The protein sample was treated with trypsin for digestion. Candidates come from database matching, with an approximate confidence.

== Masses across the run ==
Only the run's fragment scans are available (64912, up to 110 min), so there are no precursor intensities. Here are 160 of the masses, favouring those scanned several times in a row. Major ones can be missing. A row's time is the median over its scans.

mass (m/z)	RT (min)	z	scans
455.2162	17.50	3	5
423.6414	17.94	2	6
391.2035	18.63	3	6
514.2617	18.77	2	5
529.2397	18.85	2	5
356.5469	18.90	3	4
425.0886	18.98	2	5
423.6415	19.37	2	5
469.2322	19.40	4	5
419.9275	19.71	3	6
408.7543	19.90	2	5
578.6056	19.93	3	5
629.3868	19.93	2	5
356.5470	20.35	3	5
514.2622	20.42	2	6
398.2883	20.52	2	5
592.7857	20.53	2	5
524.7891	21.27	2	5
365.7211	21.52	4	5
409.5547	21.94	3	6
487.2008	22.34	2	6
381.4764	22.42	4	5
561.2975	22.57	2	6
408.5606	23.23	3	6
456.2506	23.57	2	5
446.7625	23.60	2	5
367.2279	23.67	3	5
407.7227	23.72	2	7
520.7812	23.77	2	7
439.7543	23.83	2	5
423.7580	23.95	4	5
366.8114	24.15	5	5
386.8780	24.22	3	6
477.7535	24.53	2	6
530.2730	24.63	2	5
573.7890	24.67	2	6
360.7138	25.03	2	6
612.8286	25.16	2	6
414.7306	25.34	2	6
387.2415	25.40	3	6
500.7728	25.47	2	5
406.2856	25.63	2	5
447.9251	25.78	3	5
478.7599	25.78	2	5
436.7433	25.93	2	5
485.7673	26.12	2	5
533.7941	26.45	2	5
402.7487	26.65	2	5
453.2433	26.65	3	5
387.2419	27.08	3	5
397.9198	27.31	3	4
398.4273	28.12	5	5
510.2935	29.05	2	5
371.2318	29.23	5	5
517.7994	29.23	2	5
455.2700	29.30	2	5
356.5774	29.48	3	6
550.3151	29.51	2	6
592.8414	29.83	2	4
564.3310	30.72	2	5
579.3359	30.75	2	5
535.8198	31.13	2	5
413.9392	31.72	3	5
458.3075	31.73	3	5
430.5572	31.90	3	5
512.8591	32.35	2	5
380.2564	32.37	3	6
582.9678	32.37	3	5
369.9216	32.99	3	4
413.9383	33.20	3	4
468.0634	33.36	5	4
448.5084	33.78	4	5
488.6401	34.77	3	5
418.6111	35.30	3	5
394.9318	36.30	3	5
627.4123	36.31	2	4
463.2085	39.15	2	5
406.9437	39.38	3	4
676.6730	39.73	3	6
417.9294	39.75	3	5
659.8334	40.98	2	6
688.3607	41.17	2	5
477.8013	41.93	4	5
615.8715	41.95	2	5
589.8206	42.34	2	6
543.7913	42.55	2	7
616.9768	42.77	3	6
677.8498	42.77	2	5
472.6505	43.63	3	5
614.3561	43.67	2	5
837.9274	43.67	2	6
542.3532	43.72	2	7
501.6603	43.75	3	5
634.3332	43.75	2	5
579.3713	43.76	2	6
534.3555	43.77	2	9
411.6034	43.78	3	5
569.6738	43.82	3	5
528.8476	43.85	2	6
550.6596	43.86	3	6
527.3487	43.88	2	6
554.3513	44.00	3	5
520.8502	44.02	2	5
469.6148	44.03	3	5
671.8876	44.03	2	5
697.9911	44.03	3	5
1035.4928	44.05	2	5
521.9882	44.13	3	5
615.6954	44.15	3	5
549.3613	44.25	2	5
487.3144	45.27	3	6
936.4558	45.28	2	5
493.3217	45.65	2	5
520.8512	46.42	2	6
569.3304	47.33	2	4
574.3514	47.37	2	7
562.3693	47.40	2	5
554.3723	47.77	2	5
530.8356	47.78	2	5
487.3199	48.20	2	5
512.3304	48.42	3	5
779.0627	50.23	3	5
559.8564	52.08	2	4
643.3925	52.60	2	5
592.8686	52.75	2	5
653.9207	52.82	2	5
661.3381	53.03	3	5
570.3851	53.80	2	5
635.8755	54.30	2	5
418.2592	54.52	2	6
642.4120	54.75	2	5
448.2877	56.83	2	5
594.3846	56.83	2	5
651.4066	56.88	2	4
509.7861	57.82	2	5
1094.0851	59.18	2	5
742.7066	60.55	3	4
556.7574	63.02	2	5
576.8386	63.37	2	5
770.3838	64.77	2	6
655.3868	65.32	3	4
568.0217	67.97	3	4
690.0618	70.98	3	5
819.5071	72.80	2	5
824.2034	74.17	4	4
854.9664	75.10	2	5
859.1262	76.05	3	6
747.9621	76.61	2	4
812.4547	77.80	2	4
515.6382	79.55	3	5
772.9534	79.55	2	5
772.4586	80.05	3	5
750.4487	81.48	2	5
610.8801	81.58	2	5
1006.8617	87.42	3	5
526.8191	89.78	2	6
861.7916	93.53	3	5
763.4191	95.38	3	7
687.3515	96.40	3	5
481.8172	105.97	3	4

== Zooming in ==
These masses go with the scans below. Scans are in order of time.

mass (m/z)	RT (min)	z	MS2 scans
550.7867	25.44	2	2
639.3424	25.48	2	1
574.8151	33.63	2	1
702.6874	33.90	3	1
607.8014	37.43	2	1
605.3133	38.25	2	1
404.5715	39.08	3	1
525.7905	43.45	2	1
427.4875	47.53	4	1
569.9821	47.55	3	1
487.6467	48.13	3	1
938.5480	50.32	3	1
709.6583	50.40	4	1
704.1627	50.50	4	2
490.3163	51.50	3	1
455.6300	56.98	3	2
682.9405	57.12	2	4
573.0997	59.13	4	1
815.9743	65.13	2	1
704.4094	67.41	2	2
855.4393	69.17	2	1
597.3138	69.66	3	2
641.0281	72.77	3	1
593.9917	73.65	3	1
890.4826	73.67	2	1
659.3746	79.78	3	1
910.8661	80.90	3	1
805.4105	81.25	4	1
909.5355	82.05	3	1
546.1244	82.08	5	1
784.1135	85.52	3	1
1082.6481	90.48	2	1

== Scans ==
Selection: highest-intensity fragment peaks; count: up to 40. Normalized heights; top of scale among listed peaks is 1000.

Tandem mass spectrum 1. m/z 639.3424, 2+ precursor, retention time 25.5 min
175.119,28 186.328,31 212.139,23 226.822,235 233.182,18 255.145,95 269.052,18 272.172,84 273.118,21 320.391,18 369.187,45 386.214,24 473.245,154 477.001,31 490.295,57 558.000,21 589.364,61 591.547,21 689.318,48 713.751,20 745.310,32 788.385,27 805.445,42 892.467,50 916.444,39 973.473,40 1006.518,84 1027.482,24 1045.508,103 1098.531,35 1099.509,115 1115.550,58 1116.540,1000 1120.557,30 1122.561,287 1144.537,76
Assignments:
ion	m/z
y4	473.245
y2-NH3	255.145
y2	272.172
b7	1006.518
b3	589.364
b2	490.295
b6	892.467
y6	689.318
y3-NH3	369.187
b5	805.445
y8	916.444
y1	175.119
y7	788.385
y3	386.214
Candidate: (+304.21)-GQVSESNPR
Chance of being right: 99%

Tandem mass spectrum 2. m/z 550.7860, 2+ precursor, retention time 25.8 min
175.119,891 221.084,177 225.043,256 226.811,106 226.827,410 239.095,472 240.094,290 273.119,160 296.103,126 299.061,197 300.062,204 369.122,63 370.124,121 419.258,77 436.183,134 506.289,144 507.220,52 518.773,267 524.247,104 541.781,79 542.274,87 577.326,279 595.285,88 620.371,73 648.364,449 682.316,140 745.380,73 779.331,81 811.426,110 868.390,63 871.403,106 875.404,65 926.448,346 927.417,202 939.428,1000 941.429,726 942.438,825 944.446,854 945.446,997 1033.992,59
Assignments:
ion	m/z
y1	175.119
b4	648.364
b6	926.448
b3	577.326
y2-NH3	273.119
b2	506.289
y6	682.316
y3-NH3	436.183
b5	811.426
y4	524.247
y5	595.285
p-NH3^2+	542.274
p-H2O^2+	541.781
b1	419.258
a4	620.371
y4-NH3	507.220
Candidate: (+304.21)-NSAAYDR
Chance of being right: 99%

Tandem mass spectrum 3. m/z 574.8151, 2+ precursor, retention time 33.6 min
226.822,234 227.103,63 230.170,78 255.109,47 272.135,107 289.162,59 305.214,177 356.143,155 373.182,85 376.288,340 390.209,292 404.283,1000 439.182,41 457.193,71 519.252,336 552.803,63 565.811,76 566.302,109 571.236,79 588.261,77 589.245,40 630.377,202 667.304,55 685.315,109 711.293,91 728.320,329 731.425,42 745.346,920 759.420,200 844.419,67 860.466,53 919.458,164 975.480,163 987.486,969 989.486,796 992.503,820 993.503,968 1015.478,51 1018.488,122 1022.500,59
Assignments:
ion	m/z
b1	404.283
y6	745.346
a1	376.288
y4	519.252
y6-NH3	728.320
y3	390.209
b3	630.377
b4	759.420
cleaved tag	305.214
int. PEE	356.143
p-NH3^2+	566.302
y2-NH3	272.135
y6^2+	373.182
int. PEETN	571.236
p-H2O^2+	565.811
int. PEET	457.193
int. PE	227.103
y2	289.162
b5	860.466
a4	731.425
Candidate: (+304.21)-VPEETNR
Chance of being right: 95%

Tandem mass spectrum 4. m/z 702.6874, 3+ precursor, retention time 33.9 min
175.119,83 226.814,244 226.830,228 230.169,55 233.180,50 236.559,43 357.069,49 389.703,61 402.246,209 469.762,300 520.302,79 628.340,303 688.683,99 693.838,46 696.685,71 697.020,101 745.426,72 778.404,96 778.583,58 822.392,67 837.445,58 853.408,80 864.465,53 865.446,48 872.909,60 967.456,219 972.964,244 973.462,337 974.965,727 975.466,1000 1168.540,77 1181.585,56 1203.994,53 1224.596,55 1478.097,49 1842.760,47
Assignments: no ion series assigned
Candidate: not identified

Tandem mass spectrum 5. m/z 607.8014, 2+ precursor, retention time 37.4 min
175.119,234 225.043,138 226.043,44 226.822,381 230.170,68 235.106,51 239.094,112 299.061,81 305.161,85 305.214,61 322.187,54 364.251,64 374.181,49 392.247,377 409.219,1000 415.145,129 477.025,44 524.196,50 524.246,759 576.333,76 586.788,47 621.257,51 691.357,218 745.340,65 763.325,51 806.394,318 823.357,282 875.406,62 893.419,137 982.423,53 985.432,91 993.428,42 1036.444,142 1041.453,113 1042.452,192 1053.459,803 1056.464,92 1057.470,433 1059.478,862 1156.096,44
Assignments:
ion	m/z
y3	409.219
y4	524.246
b1	392.247
y7	823.357
y1	175.119
b4	691.357
b6	893.419
int. PSDD	415.145
y2-NH3	305.161
b3	576.333
a1	364.251
b6-H2O	875.406
cleaved tag	305.214
y2	322.187
int. SF	235.106
y5-H2O	621.257
Candidate: (+304.21)-SPSDDSFR
Chance of being right: 99%

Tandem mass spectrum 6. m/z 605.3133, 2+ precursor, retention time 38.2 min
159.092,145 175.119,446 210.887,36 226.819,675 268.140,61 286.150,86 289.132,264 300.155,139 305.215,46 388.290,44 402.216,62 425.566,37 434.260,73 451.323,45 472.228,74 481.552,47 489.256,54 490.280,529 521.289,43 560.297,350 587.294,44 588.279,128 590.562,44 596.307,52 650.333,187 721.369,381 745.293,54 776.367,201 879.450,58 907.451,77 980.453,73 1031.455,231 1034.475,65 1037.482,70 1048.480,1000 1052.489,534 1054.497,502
Assignments:
ion	m/z
y1	175.119
b4	721.369
y4	560.297
y6	776.367
b3	650.333
imm(W)	159.092
y2-NH3	286.150
b5	907.451
y3-NH3	472.228
b1	434.260
a5	879.450
y3	489.256
p-H2O^2+	596.307
cleaved tag	305.215
b2	521.289
Candidate: (+304.21)-ESEAWQR
Chance of being right: 99%

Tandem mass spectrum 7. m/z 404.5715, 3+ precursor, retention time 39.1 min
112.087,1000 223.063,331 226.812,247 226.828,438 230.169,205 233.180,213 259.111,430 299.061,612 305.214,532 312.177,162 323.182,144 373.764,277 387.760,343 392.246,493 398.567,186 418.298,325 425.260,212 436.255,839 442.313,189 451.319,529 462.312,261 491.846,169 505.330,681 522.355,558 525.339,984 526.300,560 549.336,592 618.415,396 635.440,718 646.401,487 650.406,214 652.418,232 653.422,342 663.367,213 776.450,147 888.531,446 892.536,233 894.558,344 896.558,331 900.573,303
Assignments:
ion	m/z
imm(R-NH3)	112.087
b1	436.255
b2	549.336
cleaved tag	305.214
y5	663.367
y3	425.260
p-H2O^3+	398.567
y2	312.177
y6	776.450
y5-H2O^2+	323.182
Candidate: (+304.21)-MLHTLHR
Chance of being right: 98%

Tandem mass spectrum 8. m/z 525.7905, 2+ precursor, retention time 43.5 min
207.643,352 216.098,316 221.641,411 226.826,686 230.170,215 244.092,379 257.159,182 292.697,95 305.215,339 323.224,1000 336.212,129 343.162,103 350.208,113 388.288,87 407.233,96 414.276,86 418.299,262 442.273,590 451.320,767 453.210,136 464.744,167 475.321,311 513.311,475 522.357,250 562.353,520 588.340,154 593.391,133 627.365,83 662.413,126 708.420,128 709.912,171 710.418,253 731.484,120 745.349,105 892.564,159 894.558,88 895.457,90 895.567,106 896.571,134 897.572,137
Assignments: no ion series assigned
Candidate: no peptide assigned

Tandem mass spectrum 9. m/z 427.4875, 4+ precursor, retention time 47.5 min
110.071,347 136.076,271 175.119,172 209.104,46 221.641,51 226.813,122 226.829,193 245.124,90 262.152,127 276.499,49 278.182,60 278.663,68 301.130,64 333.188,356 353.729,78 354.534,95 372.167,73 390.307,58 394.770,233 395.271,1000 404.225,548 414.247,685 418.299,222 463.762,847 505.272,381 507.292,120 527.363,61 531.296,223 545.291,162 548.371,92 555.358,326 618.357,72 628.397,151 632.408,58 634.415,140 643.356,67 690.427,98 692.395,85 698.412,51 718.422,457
Assignments:
ion	m/z
b5^2+	463.762
y4	404.225
b3	718.422
y5	505.272
y3	333.188
imm(H)	110.071
b2	555.358
imm(Y)	136.076
b1	418.299
y1	175.119
b6^2+	545.291
y2	262.152
a3	690.427
y2-NH3	245.124
int. YHA	372.167
y6	618.357
b8-H2O^2+	643.356
int. HY	301.130
a2	527.363
b2^2+	278.182
a1	390.307
int. HA	209.104
Candidate: (+304.21)-LHYHAYLTAASR
Chance of being right: 99%

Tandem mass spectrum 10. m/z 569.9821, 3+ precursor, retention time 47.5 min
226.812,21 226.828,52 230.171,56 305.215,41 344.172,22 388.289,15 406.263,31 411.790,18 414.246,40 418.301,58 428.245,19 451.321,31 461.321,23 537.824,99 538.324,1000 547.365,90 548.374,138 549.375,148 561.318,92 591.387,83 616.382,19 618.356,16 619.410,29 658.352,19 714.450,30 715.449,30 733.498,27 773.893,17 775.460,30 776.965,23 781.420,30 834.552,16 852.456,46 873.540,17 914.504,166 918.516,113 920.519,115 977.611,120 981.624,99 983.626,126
Assignments:
ion	m/z
b1	418.301
y8	852.456
cleaved tag	305.215
y7	781.420
b4^2+	428.245
y6	618.356
Candidate: (+304.21)-LHYHAYLTAASR at M+1
Chance of being right: 80%

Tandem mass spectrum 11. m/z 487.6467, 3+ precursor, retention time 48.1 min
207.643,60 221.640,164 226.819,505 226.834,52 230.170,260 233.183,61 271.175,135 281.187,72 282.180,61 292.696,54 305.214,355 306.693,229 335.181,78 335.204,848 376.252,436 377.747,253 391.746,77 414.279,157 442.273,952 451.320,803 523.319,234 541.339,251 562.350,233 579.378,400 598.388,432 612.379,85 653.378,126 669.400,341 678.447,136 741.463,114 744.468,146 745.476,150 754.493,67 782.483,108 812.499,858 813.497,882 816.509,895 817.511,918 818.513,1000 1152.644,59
Assignments:
ion	m/z
b1	442.273
b4^2+	335.204
y1	451.320
y2	579.378
cleaved tag	305.214
b4	669.400
b2	541.339
y2-NH3	562.350
b3^2+	306.693
b1^2+	221.640
a1	414.279
y3	678.447
b2^2+	271.175
b5	782.483
b3	612.379
b5^2+	391.746
a5	754.493
Candidate: (+304.21)-HVAGLVQK(+304.21) at M+1
Chance of being right: 99%

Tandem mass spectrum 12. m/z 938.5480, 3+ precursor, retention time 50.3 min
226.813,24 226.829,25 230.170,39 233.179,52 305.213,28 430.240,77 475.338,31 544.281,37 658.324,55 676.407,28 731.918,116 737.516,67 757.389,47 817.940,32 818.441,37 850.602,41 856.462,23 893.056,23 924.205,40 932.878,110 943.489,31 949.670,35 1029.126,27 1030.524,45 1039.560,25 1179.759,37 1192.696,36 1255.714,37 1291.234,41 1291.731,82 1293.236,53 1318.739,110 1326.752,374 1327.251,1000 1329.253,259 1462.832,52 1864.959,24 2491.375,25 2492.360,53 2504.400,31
Assignments:
ion	m/z
y11^2+	731.918
p-NH3^3+	932.878
b16^2+	1291.731
y4	430.240
b1	737.516
y6	658.324
y11	1462.832
y7	757.389
y10	1030.524
b2	850.602
b5	1179.759
y5	544.281
y13^2+ 13C	818.441
b14^2+	1192.696
b3	949.670
y13^2+	817.940
b3^2+	475.338
y9	943.489
cleaved tag	305.213
b7^2+	676.407
b11^2+	1029.126
y15	1864.959
y8	856.462
Candidate: (+304.21)-K(+304.21)IVTEGDK(+304.21)SSVVNNPTGR
Chance of being right: 99%

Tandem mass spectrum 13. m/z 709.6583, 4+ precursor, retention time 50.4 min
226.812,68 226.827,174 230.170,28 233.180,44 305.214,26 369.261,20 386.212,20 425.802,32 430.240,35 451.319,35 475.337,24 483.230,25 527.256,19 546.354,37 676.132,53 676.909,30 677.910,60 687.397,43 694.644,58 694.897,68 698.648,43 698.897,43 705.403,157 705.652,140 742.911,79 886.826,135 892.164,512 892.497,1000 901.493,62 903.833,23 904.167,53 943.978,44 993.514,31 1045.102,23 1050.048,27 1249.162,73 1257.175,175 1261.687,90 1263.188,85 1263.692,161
Assignments:
ion	m/z
p-NH3^4+	705.403
p-NH3^4+ 13C	705.652
y15^2+	943.978
b7^2+	687.397
y4	430.240
b2^2+	425.802
y16^2+	993.514
y17^2+	1050.048
cleaved tag	305.214
b3^2+	475.337
b1^2+	369.261
y5-NH3	527.256
Candidate: (+304.21)-K(+304.21)IVTEGDK(+304.21)SSVVNNPTGR with a sodium ion in place of a proton (+21.982 Da) (unlocalised)
Chance of being right: 40%

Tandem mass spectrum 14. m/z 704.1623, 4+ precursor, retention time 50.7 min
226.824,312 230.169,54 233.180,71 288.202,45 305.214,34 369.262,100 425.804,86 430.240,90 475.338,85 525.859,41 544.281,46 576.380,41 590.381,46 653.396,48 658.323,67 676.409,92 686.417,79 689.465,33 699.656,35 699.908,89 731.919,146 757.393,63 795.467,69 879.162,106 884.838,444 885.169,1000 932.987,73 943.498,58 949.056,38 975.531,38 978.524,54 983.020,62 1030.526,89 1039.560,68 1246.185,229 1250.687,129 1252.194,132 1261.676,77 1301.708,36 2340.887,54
The same neutral mass as scan 12, in a different charge state and at about the same time. The peaks in common include that scan's b7^2+, y4, y5, y6, y7, y9, y10 and y11^2+.
Assignments:
ion	m/z
y11^2+	731.919
b1^2+	369.262
b7^2+	676.409
y4	430.240
p-NH3^4+	699.908
y10	1030.526
b2^2+	425.804
b3^2+	475.338
b11^3+	686.417
y15^2+	932.987
b14^3+	795.467
y6	658.323
y7	757.393
y9	943.498
b10^3+	653.396
y5	544.281
b5^2+	590.381
b4^2+	525.859
p-H2O^4+	699.656
cleaved tag	305.214
Candidate: (+304.21)-K(+304.21)IVTEGDK(+304.21)SSVVNNPTGR
Chance of being right: 99%

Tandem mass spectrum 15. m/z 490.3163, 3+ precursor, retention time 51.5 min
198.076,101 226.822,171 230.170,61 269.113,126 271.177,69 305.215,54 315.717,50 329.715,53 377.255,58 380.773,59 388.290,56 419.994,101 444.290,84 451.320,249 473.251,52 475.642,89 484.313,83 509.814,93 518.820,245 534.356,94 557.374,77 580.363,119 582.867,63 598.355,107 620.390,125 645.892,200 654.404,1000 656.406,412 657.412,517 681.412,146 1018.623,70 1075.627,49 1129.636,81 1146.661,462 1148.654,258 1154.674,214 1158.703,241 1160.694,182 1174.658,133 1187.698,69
Assignments:
ion	m/z
y1	451.320
y3	681.412
y2	580.363
b6^2+	509.814
p-H2O^3+	484.313
b2-NH3	557.374
b6	1018.623
cleaved tag	305.215
b3-NH3^2+	329.715
Candidate: (+304.21)-RLTLTEK(+304.21)
Chance of being right: 90%

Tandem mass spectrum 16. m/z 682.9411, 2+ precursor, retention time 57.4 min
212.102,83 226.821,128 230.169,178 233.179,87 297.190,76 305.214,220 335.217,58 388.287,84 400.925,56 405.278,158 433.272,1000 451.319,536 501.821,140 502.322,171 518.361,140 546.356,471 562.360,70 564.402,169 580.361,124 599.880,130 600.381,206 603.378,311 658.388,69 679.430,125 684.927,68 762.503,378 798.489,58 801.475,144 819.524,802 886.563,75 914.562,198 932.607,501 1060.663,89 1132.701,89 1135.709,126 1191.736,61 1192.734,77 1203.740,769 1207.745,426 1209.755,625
Assignments:
ion	m/z
b1	433.272
y5	819.524
y1	451.319
y6	932.607
b2	546.356
y4	762.503
b3	603.378
cleaved tag	305.214
b6	914.562
y2	564.402
a1	405.278
b5	801.475
a2	518.361
a6	886.563
Candidate: (+304.21)-QIGPTLK(+304.21)
Chance of being right: 99%

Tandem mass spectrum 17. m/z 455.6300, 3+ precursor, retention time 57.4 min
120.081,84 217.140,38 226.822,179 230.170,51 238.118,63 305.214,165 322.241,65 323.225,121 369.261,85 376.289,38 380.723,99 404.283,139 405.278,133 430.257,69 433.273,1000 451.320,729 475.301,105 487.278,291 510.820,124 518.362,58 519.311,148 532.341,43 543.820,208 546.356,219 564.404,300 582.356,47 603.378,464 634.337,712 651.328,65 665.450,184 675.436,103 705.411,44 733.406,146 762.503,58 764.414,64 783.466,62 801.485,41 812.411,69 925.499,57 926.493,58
Same neutral mass as scan 16, at another charge and at about the same time. The peaks in common include scan 16's b1, b2, b3, b5, y1, y2 and y4.
Assignments:
ion	m/z
b1	433.273
y1	451.320
b3	603.378
y2	564.404
b2	546.356
y3	665.450
cleaved tag	305.214
a1	405.278
b5-H2O	783.466
y4	762.503
a2	518.362
b5	801.485
Candidate: (+304.21)-QIGPTLK(+304.21)
Chance of being right: 99%

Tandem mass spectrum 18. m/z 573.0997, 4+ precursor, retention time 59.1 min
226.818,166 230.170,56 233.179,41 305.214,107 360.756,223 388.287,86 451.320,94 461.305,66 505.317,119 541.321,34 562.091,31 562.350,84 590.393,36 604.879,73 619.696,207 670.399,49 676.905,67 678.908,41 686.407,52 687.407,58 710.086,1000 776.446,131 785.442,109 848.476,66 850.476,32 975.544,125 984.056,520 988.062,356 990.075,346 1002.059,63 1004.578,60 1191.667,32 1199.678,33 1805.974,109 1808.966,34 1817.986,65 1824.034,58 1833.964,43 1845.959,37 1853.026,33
Assignments:
ion	m/z
y3^2+	360.756
b5	776.446
y7^3+	505.317
b9^2+	785.442
cleaved tag	305.214
y1	451.320
b3	562.350
b6^2+	604.879
b2	461.305
b7^2+	670.399
y2-NH3	590.393
y6^2+	541.321
Candidate: (+304.21)-GVTVDK(+304.21)MTELRK(+304.21)
Chance of being right: 99%

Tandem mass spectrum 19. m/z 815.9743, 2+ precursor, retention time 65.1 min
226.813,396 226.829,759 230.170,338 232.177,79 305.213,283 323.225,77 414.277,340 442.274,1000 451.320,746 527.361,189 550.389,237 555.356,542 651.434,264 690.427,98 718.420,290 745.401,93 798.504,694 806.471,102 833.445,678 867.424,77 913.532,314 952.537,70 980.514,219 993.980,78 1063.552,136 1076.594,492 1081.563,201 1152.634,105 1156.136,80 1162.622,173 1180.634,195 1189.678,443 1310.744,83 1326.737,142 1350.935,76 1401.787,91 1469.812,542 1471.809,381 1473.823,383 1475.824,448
Assignments:
ion	m/z
b1	442.274
y1	451.320
y4	798.504
b4	833.445
b2	555.356
y6	1076.594
y7	1189.678
a1	414.277
y5	913.532
b3	718.420
cleaved tag	305.213
y3	651.434
y2	550.389
b5	980.514
b6	1081.563
b7	1180.634
a2	527.361
b7-H2O	1162.622
b6-H2O	1063.552
a7	1152.634
a3	690.427
Candidate: (+304.21)-HLYDFTVK(+304.21)
Chance of being right: 99%

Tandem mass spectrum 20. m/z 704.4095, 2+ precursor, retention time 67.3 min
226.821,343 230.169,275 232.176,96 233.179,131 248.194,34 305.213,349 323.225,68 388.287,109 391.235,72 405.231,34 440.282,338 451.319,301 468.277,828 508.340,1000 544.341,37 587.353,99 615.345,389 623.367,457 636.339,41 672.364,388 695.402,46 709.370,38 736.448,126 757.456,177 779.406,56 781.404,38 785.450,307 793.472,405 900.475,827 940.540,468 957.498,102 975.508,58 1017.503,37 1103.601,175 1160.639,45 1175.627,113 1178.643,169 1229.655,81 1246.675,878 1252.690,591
Assignments:
ion	m/z
y2	508.340
b1	468.277
b5	900.475
y6	940.540
y3	623.367
y5	793.472
b2	615.345
b3	672.364
cleaved tag	305.213
a1	440.282
b4	785.450
y1	451.319
a4	757.456
y4	736.448
b6	957.498
a2	587.353
p-H2O^2+	695.402
Candidate: (+304.21)-YFGIDGK(+304.21)
Chance of being right: 85%
Competing matches: (+304.21)-YFGLDGK(+304.21) - 15%
The I/L forms fit the peaks equally well.

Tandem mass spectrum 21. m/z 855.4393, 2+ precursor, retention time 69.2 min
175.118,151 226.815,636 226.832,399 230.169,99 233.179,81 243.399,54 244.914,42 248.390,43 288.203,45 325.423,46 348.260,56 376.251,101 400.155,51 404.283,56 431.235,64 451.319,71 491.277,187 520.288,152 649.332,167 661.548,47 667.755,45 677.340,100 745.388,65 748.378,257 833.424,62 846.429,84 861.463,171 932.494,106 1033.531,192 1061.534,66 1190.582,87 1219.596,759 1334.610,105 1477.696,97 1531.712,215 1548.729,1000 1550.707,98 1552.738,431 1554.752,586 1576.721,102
Assignments:
ion	m/z
y11	1219.596
b5	748.378
y9	1033.531
b2	491.277
b6	861.463
y5	649.332
y4	520.288
y1	175.118
b7	932.494
y12	1334.610
b1	376.251
b4	677.340
b9	1190.582
p-H2O^2+	846.429
b8	1061.534
a1	348.260
y2	288.203
Candidate: (+304.21)-ADGEALAEEMTLR
Chance of being right: 99%

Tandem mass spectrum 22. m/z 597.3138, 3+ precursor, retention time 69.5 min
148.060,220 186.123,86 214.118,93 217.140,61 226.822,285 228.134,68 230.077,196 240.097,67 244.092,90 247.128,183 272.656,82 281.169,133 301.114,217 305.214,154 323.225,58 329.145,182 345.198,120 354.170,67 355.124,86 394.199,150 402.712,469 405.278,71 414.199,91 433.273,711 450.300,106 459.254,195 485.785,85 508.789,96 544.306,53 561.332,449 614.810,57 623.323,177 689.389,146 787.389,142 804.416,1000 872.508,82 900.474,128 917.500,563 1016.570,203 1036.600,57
Assignments:
ion	m/z
b4	804.416
b1	433.273
b5	917.500
b2	561.332
y1	148.060
int. NDA	301.114
b6	1016.570
int. ND	230.077
y2	247.128
int. VND	329.145
cleaved tag	305.214
b3	689.389
b4-NH3	787.389
b5-NH3	900.474
int. VN	214.118
int. NDAL	414.199
int. QD	244.092
int. VN-CO	186.123
a1	405.278
int. LN	228.134
b2-NH3	544.306
Candidate: (+304.21)-QQQDLVNDALNVE
Chance of being right: 99%

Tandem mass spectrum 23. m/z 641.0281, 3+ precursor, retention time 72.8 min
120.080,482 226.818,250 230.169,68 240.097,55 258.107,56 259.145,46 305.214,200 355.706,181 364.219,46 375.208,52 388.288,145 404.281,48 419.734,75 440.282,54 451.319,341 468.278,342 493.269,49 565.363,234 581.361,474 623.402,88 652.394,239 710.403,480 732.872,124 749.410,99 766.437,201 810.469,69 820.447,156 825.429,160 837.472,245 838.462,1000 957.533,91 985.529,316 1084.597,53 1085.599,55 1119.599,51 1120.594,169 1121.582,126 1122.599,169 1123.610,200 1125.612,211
Assignments:
ion	m/z
b4	838.462
imm(F)	120.080
b3	710.403
b2	581.361
b1	468.278
y1	451.319
b5	985.529
y5	837.472
y3	652.394
y2	565.363
y4	766.437
cleaved tag	305.214
b4-H2O	820.447
y4-NH3	749.410
a5	957.533
a4	810.469
int. EQ	258.107
b6 13C	1085.599
int. EQ-H2O	240.097
a1	440.282
b6	1084.597
y4-NH3^2+	375.208
Candidate: (+304.21)-YIEQFVANSNK(+304.21)
Chance of being right: 99%

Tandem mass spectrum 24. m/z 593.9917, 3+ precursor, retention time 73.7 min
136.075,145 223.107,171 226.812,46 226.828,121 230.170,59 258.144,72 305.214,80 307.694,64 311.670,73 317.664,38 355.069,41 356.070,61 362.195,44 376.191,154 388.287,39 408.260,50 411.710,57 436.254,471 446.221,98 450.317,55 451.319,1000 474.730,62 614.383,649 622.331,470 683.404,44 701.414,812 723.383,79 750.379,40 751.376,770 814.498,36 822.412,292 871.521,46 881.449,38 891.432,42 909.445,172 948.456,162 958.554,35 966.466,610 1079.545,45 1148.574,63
Assignments:
ion	m/z
y1	451.319
y3	701.414
b3	751.376
y2	614.383
b6	966.466
b1	436.254
b2	622.331
b4	822.412
b5	909.445
b6-H2O	948.456
imm(Y)	136.075
cleaved tag	305.214
a3	723.383
int. SGL	258.144
y2^2+	307.694
b8-H2O	1148.574
a1	408.260
y5	871.521
b7	1079.545
y3-H2O	683.404
b5-H2O	891.432
a5	881.449
y4	814.498
y6	958.554
Candidate: (+304.21)-MWEASGLSYK(+304.21)
Chance of being right: 99%

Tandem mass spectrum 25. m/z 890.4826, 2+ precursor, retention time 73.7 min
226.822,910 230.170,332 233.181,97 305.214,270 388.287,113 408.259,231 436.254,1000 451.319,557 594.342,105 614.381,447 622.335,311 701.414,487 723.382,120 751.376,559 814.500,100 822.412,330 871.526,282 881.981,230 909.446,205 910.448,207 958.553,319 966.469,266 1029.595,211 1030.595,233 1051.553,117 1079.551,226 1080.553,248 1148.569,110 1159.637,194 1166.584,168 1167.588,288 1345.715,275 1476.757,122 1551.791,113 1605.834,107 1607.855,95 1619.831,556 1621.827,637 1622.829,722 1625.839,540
The same neutral mass as scan 24, at another charge and at about the same time. Recurring here: that scan's b6, b7, y1, y2, y3, y4, y5 and y6.
Assignments:
ion	m/z
b1	436.254
b3	751.376
y1	451.319
y3	701.414
y2	614.381
b4	822.412
y6	958.553
b2	622.335
y5	871.526
cleaved tag	305.214
b6	966.469
b7 13C	1080.553
y7 13C	1030.595
a1	408.259
b7	1079.551
y7	1029.595
b5 13C	910.448
b5	909.446
b8	1166.584
a3	723.382
a7	1051.553
b8-H2O	1148.569
a2	594.342
y4	814.500
Candidate: (+304.21)-MWEASGLSYK(+304.21)
Chance of being right: 99%

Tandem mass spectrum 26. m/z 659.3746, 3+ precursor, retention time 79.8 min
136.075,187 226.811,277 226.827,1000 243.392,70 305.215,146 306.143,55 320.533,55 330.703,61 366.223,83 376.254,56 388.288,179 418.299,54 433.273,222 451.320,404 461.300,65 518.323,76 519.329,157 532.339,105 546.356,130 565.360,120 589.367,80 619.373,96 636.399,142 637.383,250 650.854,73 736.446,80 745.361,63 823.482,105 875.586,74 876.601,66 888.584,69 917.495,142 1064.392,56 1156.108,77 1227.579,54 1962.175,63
Assignments:
ion	m/z
y1	451.320
imm(Y)	136.075
cleaved tag	305.215
y3	636.399
b7	917.495
y2	565.360
y3-NH3	619.373
b3	589.367
b1	418.299
Candidate: (+304.21)-LGNAAADYFIANK(+304.21)
Chance of being right: 99%

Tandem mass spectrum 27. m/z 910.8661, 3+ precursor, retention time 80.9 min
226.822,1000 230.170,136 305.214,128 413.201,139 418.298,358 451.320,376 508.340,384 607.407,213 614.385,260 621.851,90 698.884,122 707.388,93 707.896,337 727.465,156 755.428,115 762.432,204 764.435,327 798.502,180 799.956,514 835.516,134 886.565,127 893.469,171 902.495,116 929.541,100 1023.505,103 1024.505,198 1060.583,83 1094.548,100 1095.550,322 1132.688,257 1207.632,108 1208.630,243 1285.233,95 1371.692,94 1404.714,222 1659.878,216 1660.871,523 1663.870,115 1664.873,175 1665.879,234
Assignments:
ion	m/z
b9^2+	799.956
y2	508.340
y1	451.320
b7^2+	707.896
b8^2+	764.435
y8	1132.688
y3	607.407
int. PSLD	413.201
y5	835.516
cleaved tag	305.214
b7-H2O^2+	698.884
y15^2+	902.495
b8-H2O^2+	755.428
b5^2+	621.851
Candidate: (+304.21)-W(+3.99)K(+304.21)EGEATLAPSLDLVGK(+304.21)
Chance of being right: 85%

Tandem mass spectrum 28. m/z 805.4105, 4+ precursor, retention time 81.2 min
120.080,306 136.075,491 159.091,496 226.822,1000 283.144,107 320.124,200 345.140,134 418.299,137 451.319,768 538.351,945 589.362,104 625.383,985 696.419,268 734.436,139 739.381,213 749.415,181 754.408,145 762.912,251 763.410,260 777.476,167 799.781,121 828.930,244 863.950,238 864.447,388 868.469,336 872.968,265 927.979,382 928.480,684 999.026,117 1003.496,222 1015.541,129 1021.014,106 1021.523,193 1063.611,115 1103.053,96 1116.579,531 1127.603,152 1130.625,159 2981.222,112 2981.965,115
Assignments:
ion	m/z
y3	625.383
y2	538.351
y1	451.319
b18^2+ 13C	928.480
b11	1116.579
imm(W)	159.091
imm(Y)	136.075
b17^2+ 13C	864.447
b18^2+	927.979
y6	868.469
imm(F)	120.080
y4	696.419
b15^2+ 13C	763.410
b15^2+	762.912
b17^2+	863.950
b10	1003.496
int. FGD	320.124
b19^2+ 13C	1021.523
b4	345.140
y7	1015.541
b19^2+	1021.014
Candidate: ATGDIATVHHLPPTLMAQWYFGDASSK(+304.21)
Chance of being right: 99%

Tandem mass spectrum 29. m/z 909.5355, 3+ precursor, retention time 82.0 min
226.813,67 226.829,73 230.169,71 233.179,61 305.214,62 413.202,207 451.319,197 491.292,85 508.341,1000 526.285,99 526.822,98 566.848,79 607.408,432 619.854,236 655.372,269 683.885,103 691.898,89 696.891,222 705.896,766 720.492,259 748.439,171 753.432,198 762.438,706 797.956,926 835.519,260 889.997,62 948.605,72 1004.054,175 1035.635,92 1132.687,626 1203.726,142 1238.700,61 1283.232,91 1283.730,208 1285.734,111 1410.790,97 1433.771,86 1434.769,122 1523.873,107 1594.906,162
Against scan 27, the neutral mass is about 3.99 Da lighter. Recurring here: that scan's y1, y2, y3, y5 and y8. Moved by the same mass, divided by the ion's charge: scan 27's b5^2+ to 619.854, b7^2+ to 705.896, b8^2+ to 762.438, b9^2+ to 797.956.
Assignments:
ion	m/z
y2	508.341
b9^2+	797.956
b7^2+	705.896
b8^2+	762.438
y8	1132.687
y3	607.408
b6^2+	655.372
y5	835.519
y4	720.492
b5^2+	619.854
b7-H2O^2+	696.891
int. PSLD	413.202
b8-H2O^2+	753.432
y1	451.319
b13^2+	1004.054
b9	1594.906
y9	1203.726
b8	1523.873
int. PSLDL	526.285
b3^2+	526.822
b7	1410.790
y7	1035.635
b1	491.292
y8^2+	566.848
y6	948.605
b11^2+	889.997
cleaved tag	305.214
b5	1238.700
Candidate: (+304.21)-WK(+304.21)EGEATLAPSLDLVGK(+304.21)
Chance of being right: 99%

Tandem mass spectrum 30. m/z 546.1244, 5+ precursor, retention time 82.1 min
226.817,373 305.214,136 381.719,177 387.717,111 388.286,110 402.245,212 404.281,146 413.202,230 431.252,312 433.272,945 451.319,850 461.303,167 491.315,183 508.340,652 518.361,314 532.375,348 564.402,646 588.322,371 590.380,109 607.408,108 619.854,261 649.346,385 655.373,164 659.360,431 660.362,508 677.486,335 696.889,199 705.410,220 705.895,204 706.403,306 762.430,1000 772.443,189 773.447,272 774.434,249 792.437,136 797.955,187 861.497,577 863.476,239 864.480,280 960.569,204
Same neutral mass as scan 29, at another charge and at about the same time. Shared peaks include that scan's b5^2+, b6^2+, b7^2+, b8^2+, b9^2+, y1, y2 and y3.
Assignments:
ion	m/z
b8^2+	762.430
y1	451.319
y2	508.340
b7^2+ 13C	706.403
b5^2+	619.854
int. PSLD	413.202
b7^2+	705.895
b7-H2O^2+	696.889
b9^2+	797.955
y2-NH3	491.315
b6^2+	655.373
cleaved tag	305.214
y3-NH3	590.380
y3	607.408
Candidate: (+304.21)-WK(+304.21)EGEATLAPSLDLVGK(+304.21)
Chance of being right: 99%
Likely co-fragmented peptide: (+304.21)-VSVDSALAWVQR (3+, m/z 545.64): y3 402.245, y4 588.322, y5 659.360, b4 705.410, y6 772.443, b5 792.437, b6 863.476

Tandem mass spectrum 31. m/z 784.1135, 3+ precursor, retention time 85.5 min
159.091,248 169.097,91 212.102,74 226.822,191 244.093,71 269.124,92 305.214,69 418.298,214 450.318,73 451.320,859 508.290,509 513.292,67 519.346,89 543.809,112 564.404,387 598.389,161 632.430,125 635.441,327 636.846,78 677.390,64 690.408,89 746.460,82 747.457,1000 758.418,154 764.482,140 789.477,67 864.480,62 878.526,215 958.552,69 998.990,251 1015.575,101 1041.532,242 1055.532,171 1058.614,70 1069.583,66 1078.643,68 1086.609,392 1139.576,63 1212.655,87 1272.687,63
Assignments:
ion	m/z
b4	747.457
y1	451.320
b8	1086.609
y2	564.404
y3	635.441
imm(W)	159.091
y5	878.526
b1	418.298
y4	764.482
b3	632.430
b7	1015.575
int. PNG	269.124
b2	519.346
int. PN	212.102
int. NE	244.093
a8	1058.614
b6	958.552
cleaved tag	305.214
y7	1078.643
b8-NH3	1069.583
b9	1272.687
Candidate: (+304.21)-ITLDPNGAWSLNEAIK(+304.21)
Chance of being right: 99%

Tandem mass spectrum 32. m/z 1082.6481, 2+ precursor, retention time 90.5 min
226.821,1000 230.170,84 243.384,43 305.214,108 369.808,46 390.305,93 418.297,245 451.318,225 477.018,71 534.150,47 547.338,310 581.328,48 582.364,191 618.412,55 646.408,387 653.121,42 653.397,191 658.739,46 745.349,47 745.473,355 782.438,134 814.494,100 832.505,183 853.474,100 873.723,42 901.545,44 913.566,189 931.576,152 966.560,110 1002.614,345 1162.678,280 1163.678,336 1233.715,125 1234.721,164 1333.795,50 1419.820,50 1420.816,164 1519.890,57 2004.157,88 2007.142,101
Assignments:
ion	m/z
b3	646.408
b4	745.473
b7	1002.614
y8 13C	1163.678
b2	547.338
y8	1162.678
b1	418.297
y1	451.318
y2	582.364
y3	653.397
b6-H2O	913.566
b5	832.505
y9 13C	1234.721
b6	931.576
y4	782.438
y9	1233.715
y6	966.560
cleaved tag	305.214
y5	853.474
b5-H2O	814.494
a1	390.305
a3	618.412
y11	1419.820
int. PVLAEA	581.328
Candidate: (+304.21)-IEVVSVAPVLAEAMK(+304.21)
Chance of being right: 99%

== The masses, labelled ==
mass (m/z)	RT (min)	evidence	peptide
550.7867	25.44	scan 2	(+304.21)-NSAAYDR
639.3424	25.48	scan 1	(+304.21)-GQVSESNPR
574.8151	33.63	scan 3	(+304.21)-VPEETNR
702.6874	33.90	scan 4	unlabelled
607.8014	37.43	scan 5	(+304.21)-SPSDDSFR
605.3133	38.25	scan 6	(+304.21)-ESEAWQR
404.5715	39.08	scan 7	(+304.21)-MLHTLHR
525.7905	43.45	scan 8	unlabelled
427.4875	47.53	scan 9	(+304.21)-LHYHAYLTAASR
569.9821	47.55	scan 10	(+304.21)-LHYHAYLTAASR at M+1 (uncertain)
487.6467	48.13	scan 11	(+304.21)-HVAGLVQK(+304.21) at M+1
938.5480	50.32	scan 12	(+304.21)-K(+304.21)IVTEGDK(+304.21)SSVVNNPTGR
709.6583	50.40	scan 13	(+304.21)-K(+304.21)IVTEGDK(+304.21)SSVVNNPTGR + a sodium ion in place of a proton (+21.982 Da) (site open) (only a guess)
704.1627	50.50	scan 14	(+304.21)-K(+304.21)IVTEGDK(+304.21)SSVVNNPTGR
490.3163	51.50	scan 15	(+304.21)-RLTLTEK(+304.21)
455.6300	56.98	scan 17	(+304.21)-QIGPTLK(+304.21)
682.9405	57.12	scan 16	(+304.21)-QIGPTLK(+304.21)
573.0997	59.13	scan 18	(+304.21)-GVTVDK(+304.21)MTELRK(+304.21)
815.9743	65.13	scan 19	(+304.21)-HLYDFTVK(+304.21)
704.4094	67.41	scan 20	(+304.21)-YFGIDGK(+304.21)
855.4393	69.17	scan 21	(+304.21)-ADGEALAEEMTLR
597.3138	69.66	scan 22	(+304.21)-QQQDLVNDALNVE
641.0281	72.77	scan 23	(+304.21)-YIEQFVANSNK(+304.21)
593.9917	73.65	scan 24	(+304.21)-MWEASGLSYK(+304.21)
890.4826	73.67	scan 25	(+304.21)-MWEASGLSYK(+304.21)
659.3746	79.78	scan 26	(+304.21)-LGNAAADYFIANK(+304.21)
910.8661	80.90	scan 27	(+304.21)-W(+3.99)K(+304.21)EGEATLAPSLDLVGK(+304.21)
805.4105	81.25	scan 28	ATGDIATVHHLPPTLMAQWYFGDASSK(+304.21)
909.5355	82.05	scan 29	(+304.21)-WK(+304.21)EGEATLAPSLDLVGK(+304.21)
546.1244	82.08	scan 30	(+304.21)-WK(+304.21)EGEATLAPSLDLVGK(+304.21)
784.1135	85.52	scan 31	(+304.21)-ITLDPNGAWSLNEAIK(+304.21)
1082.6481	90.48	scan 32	(+304.21)-IEVVSVAPVLAEAMK(+304.21)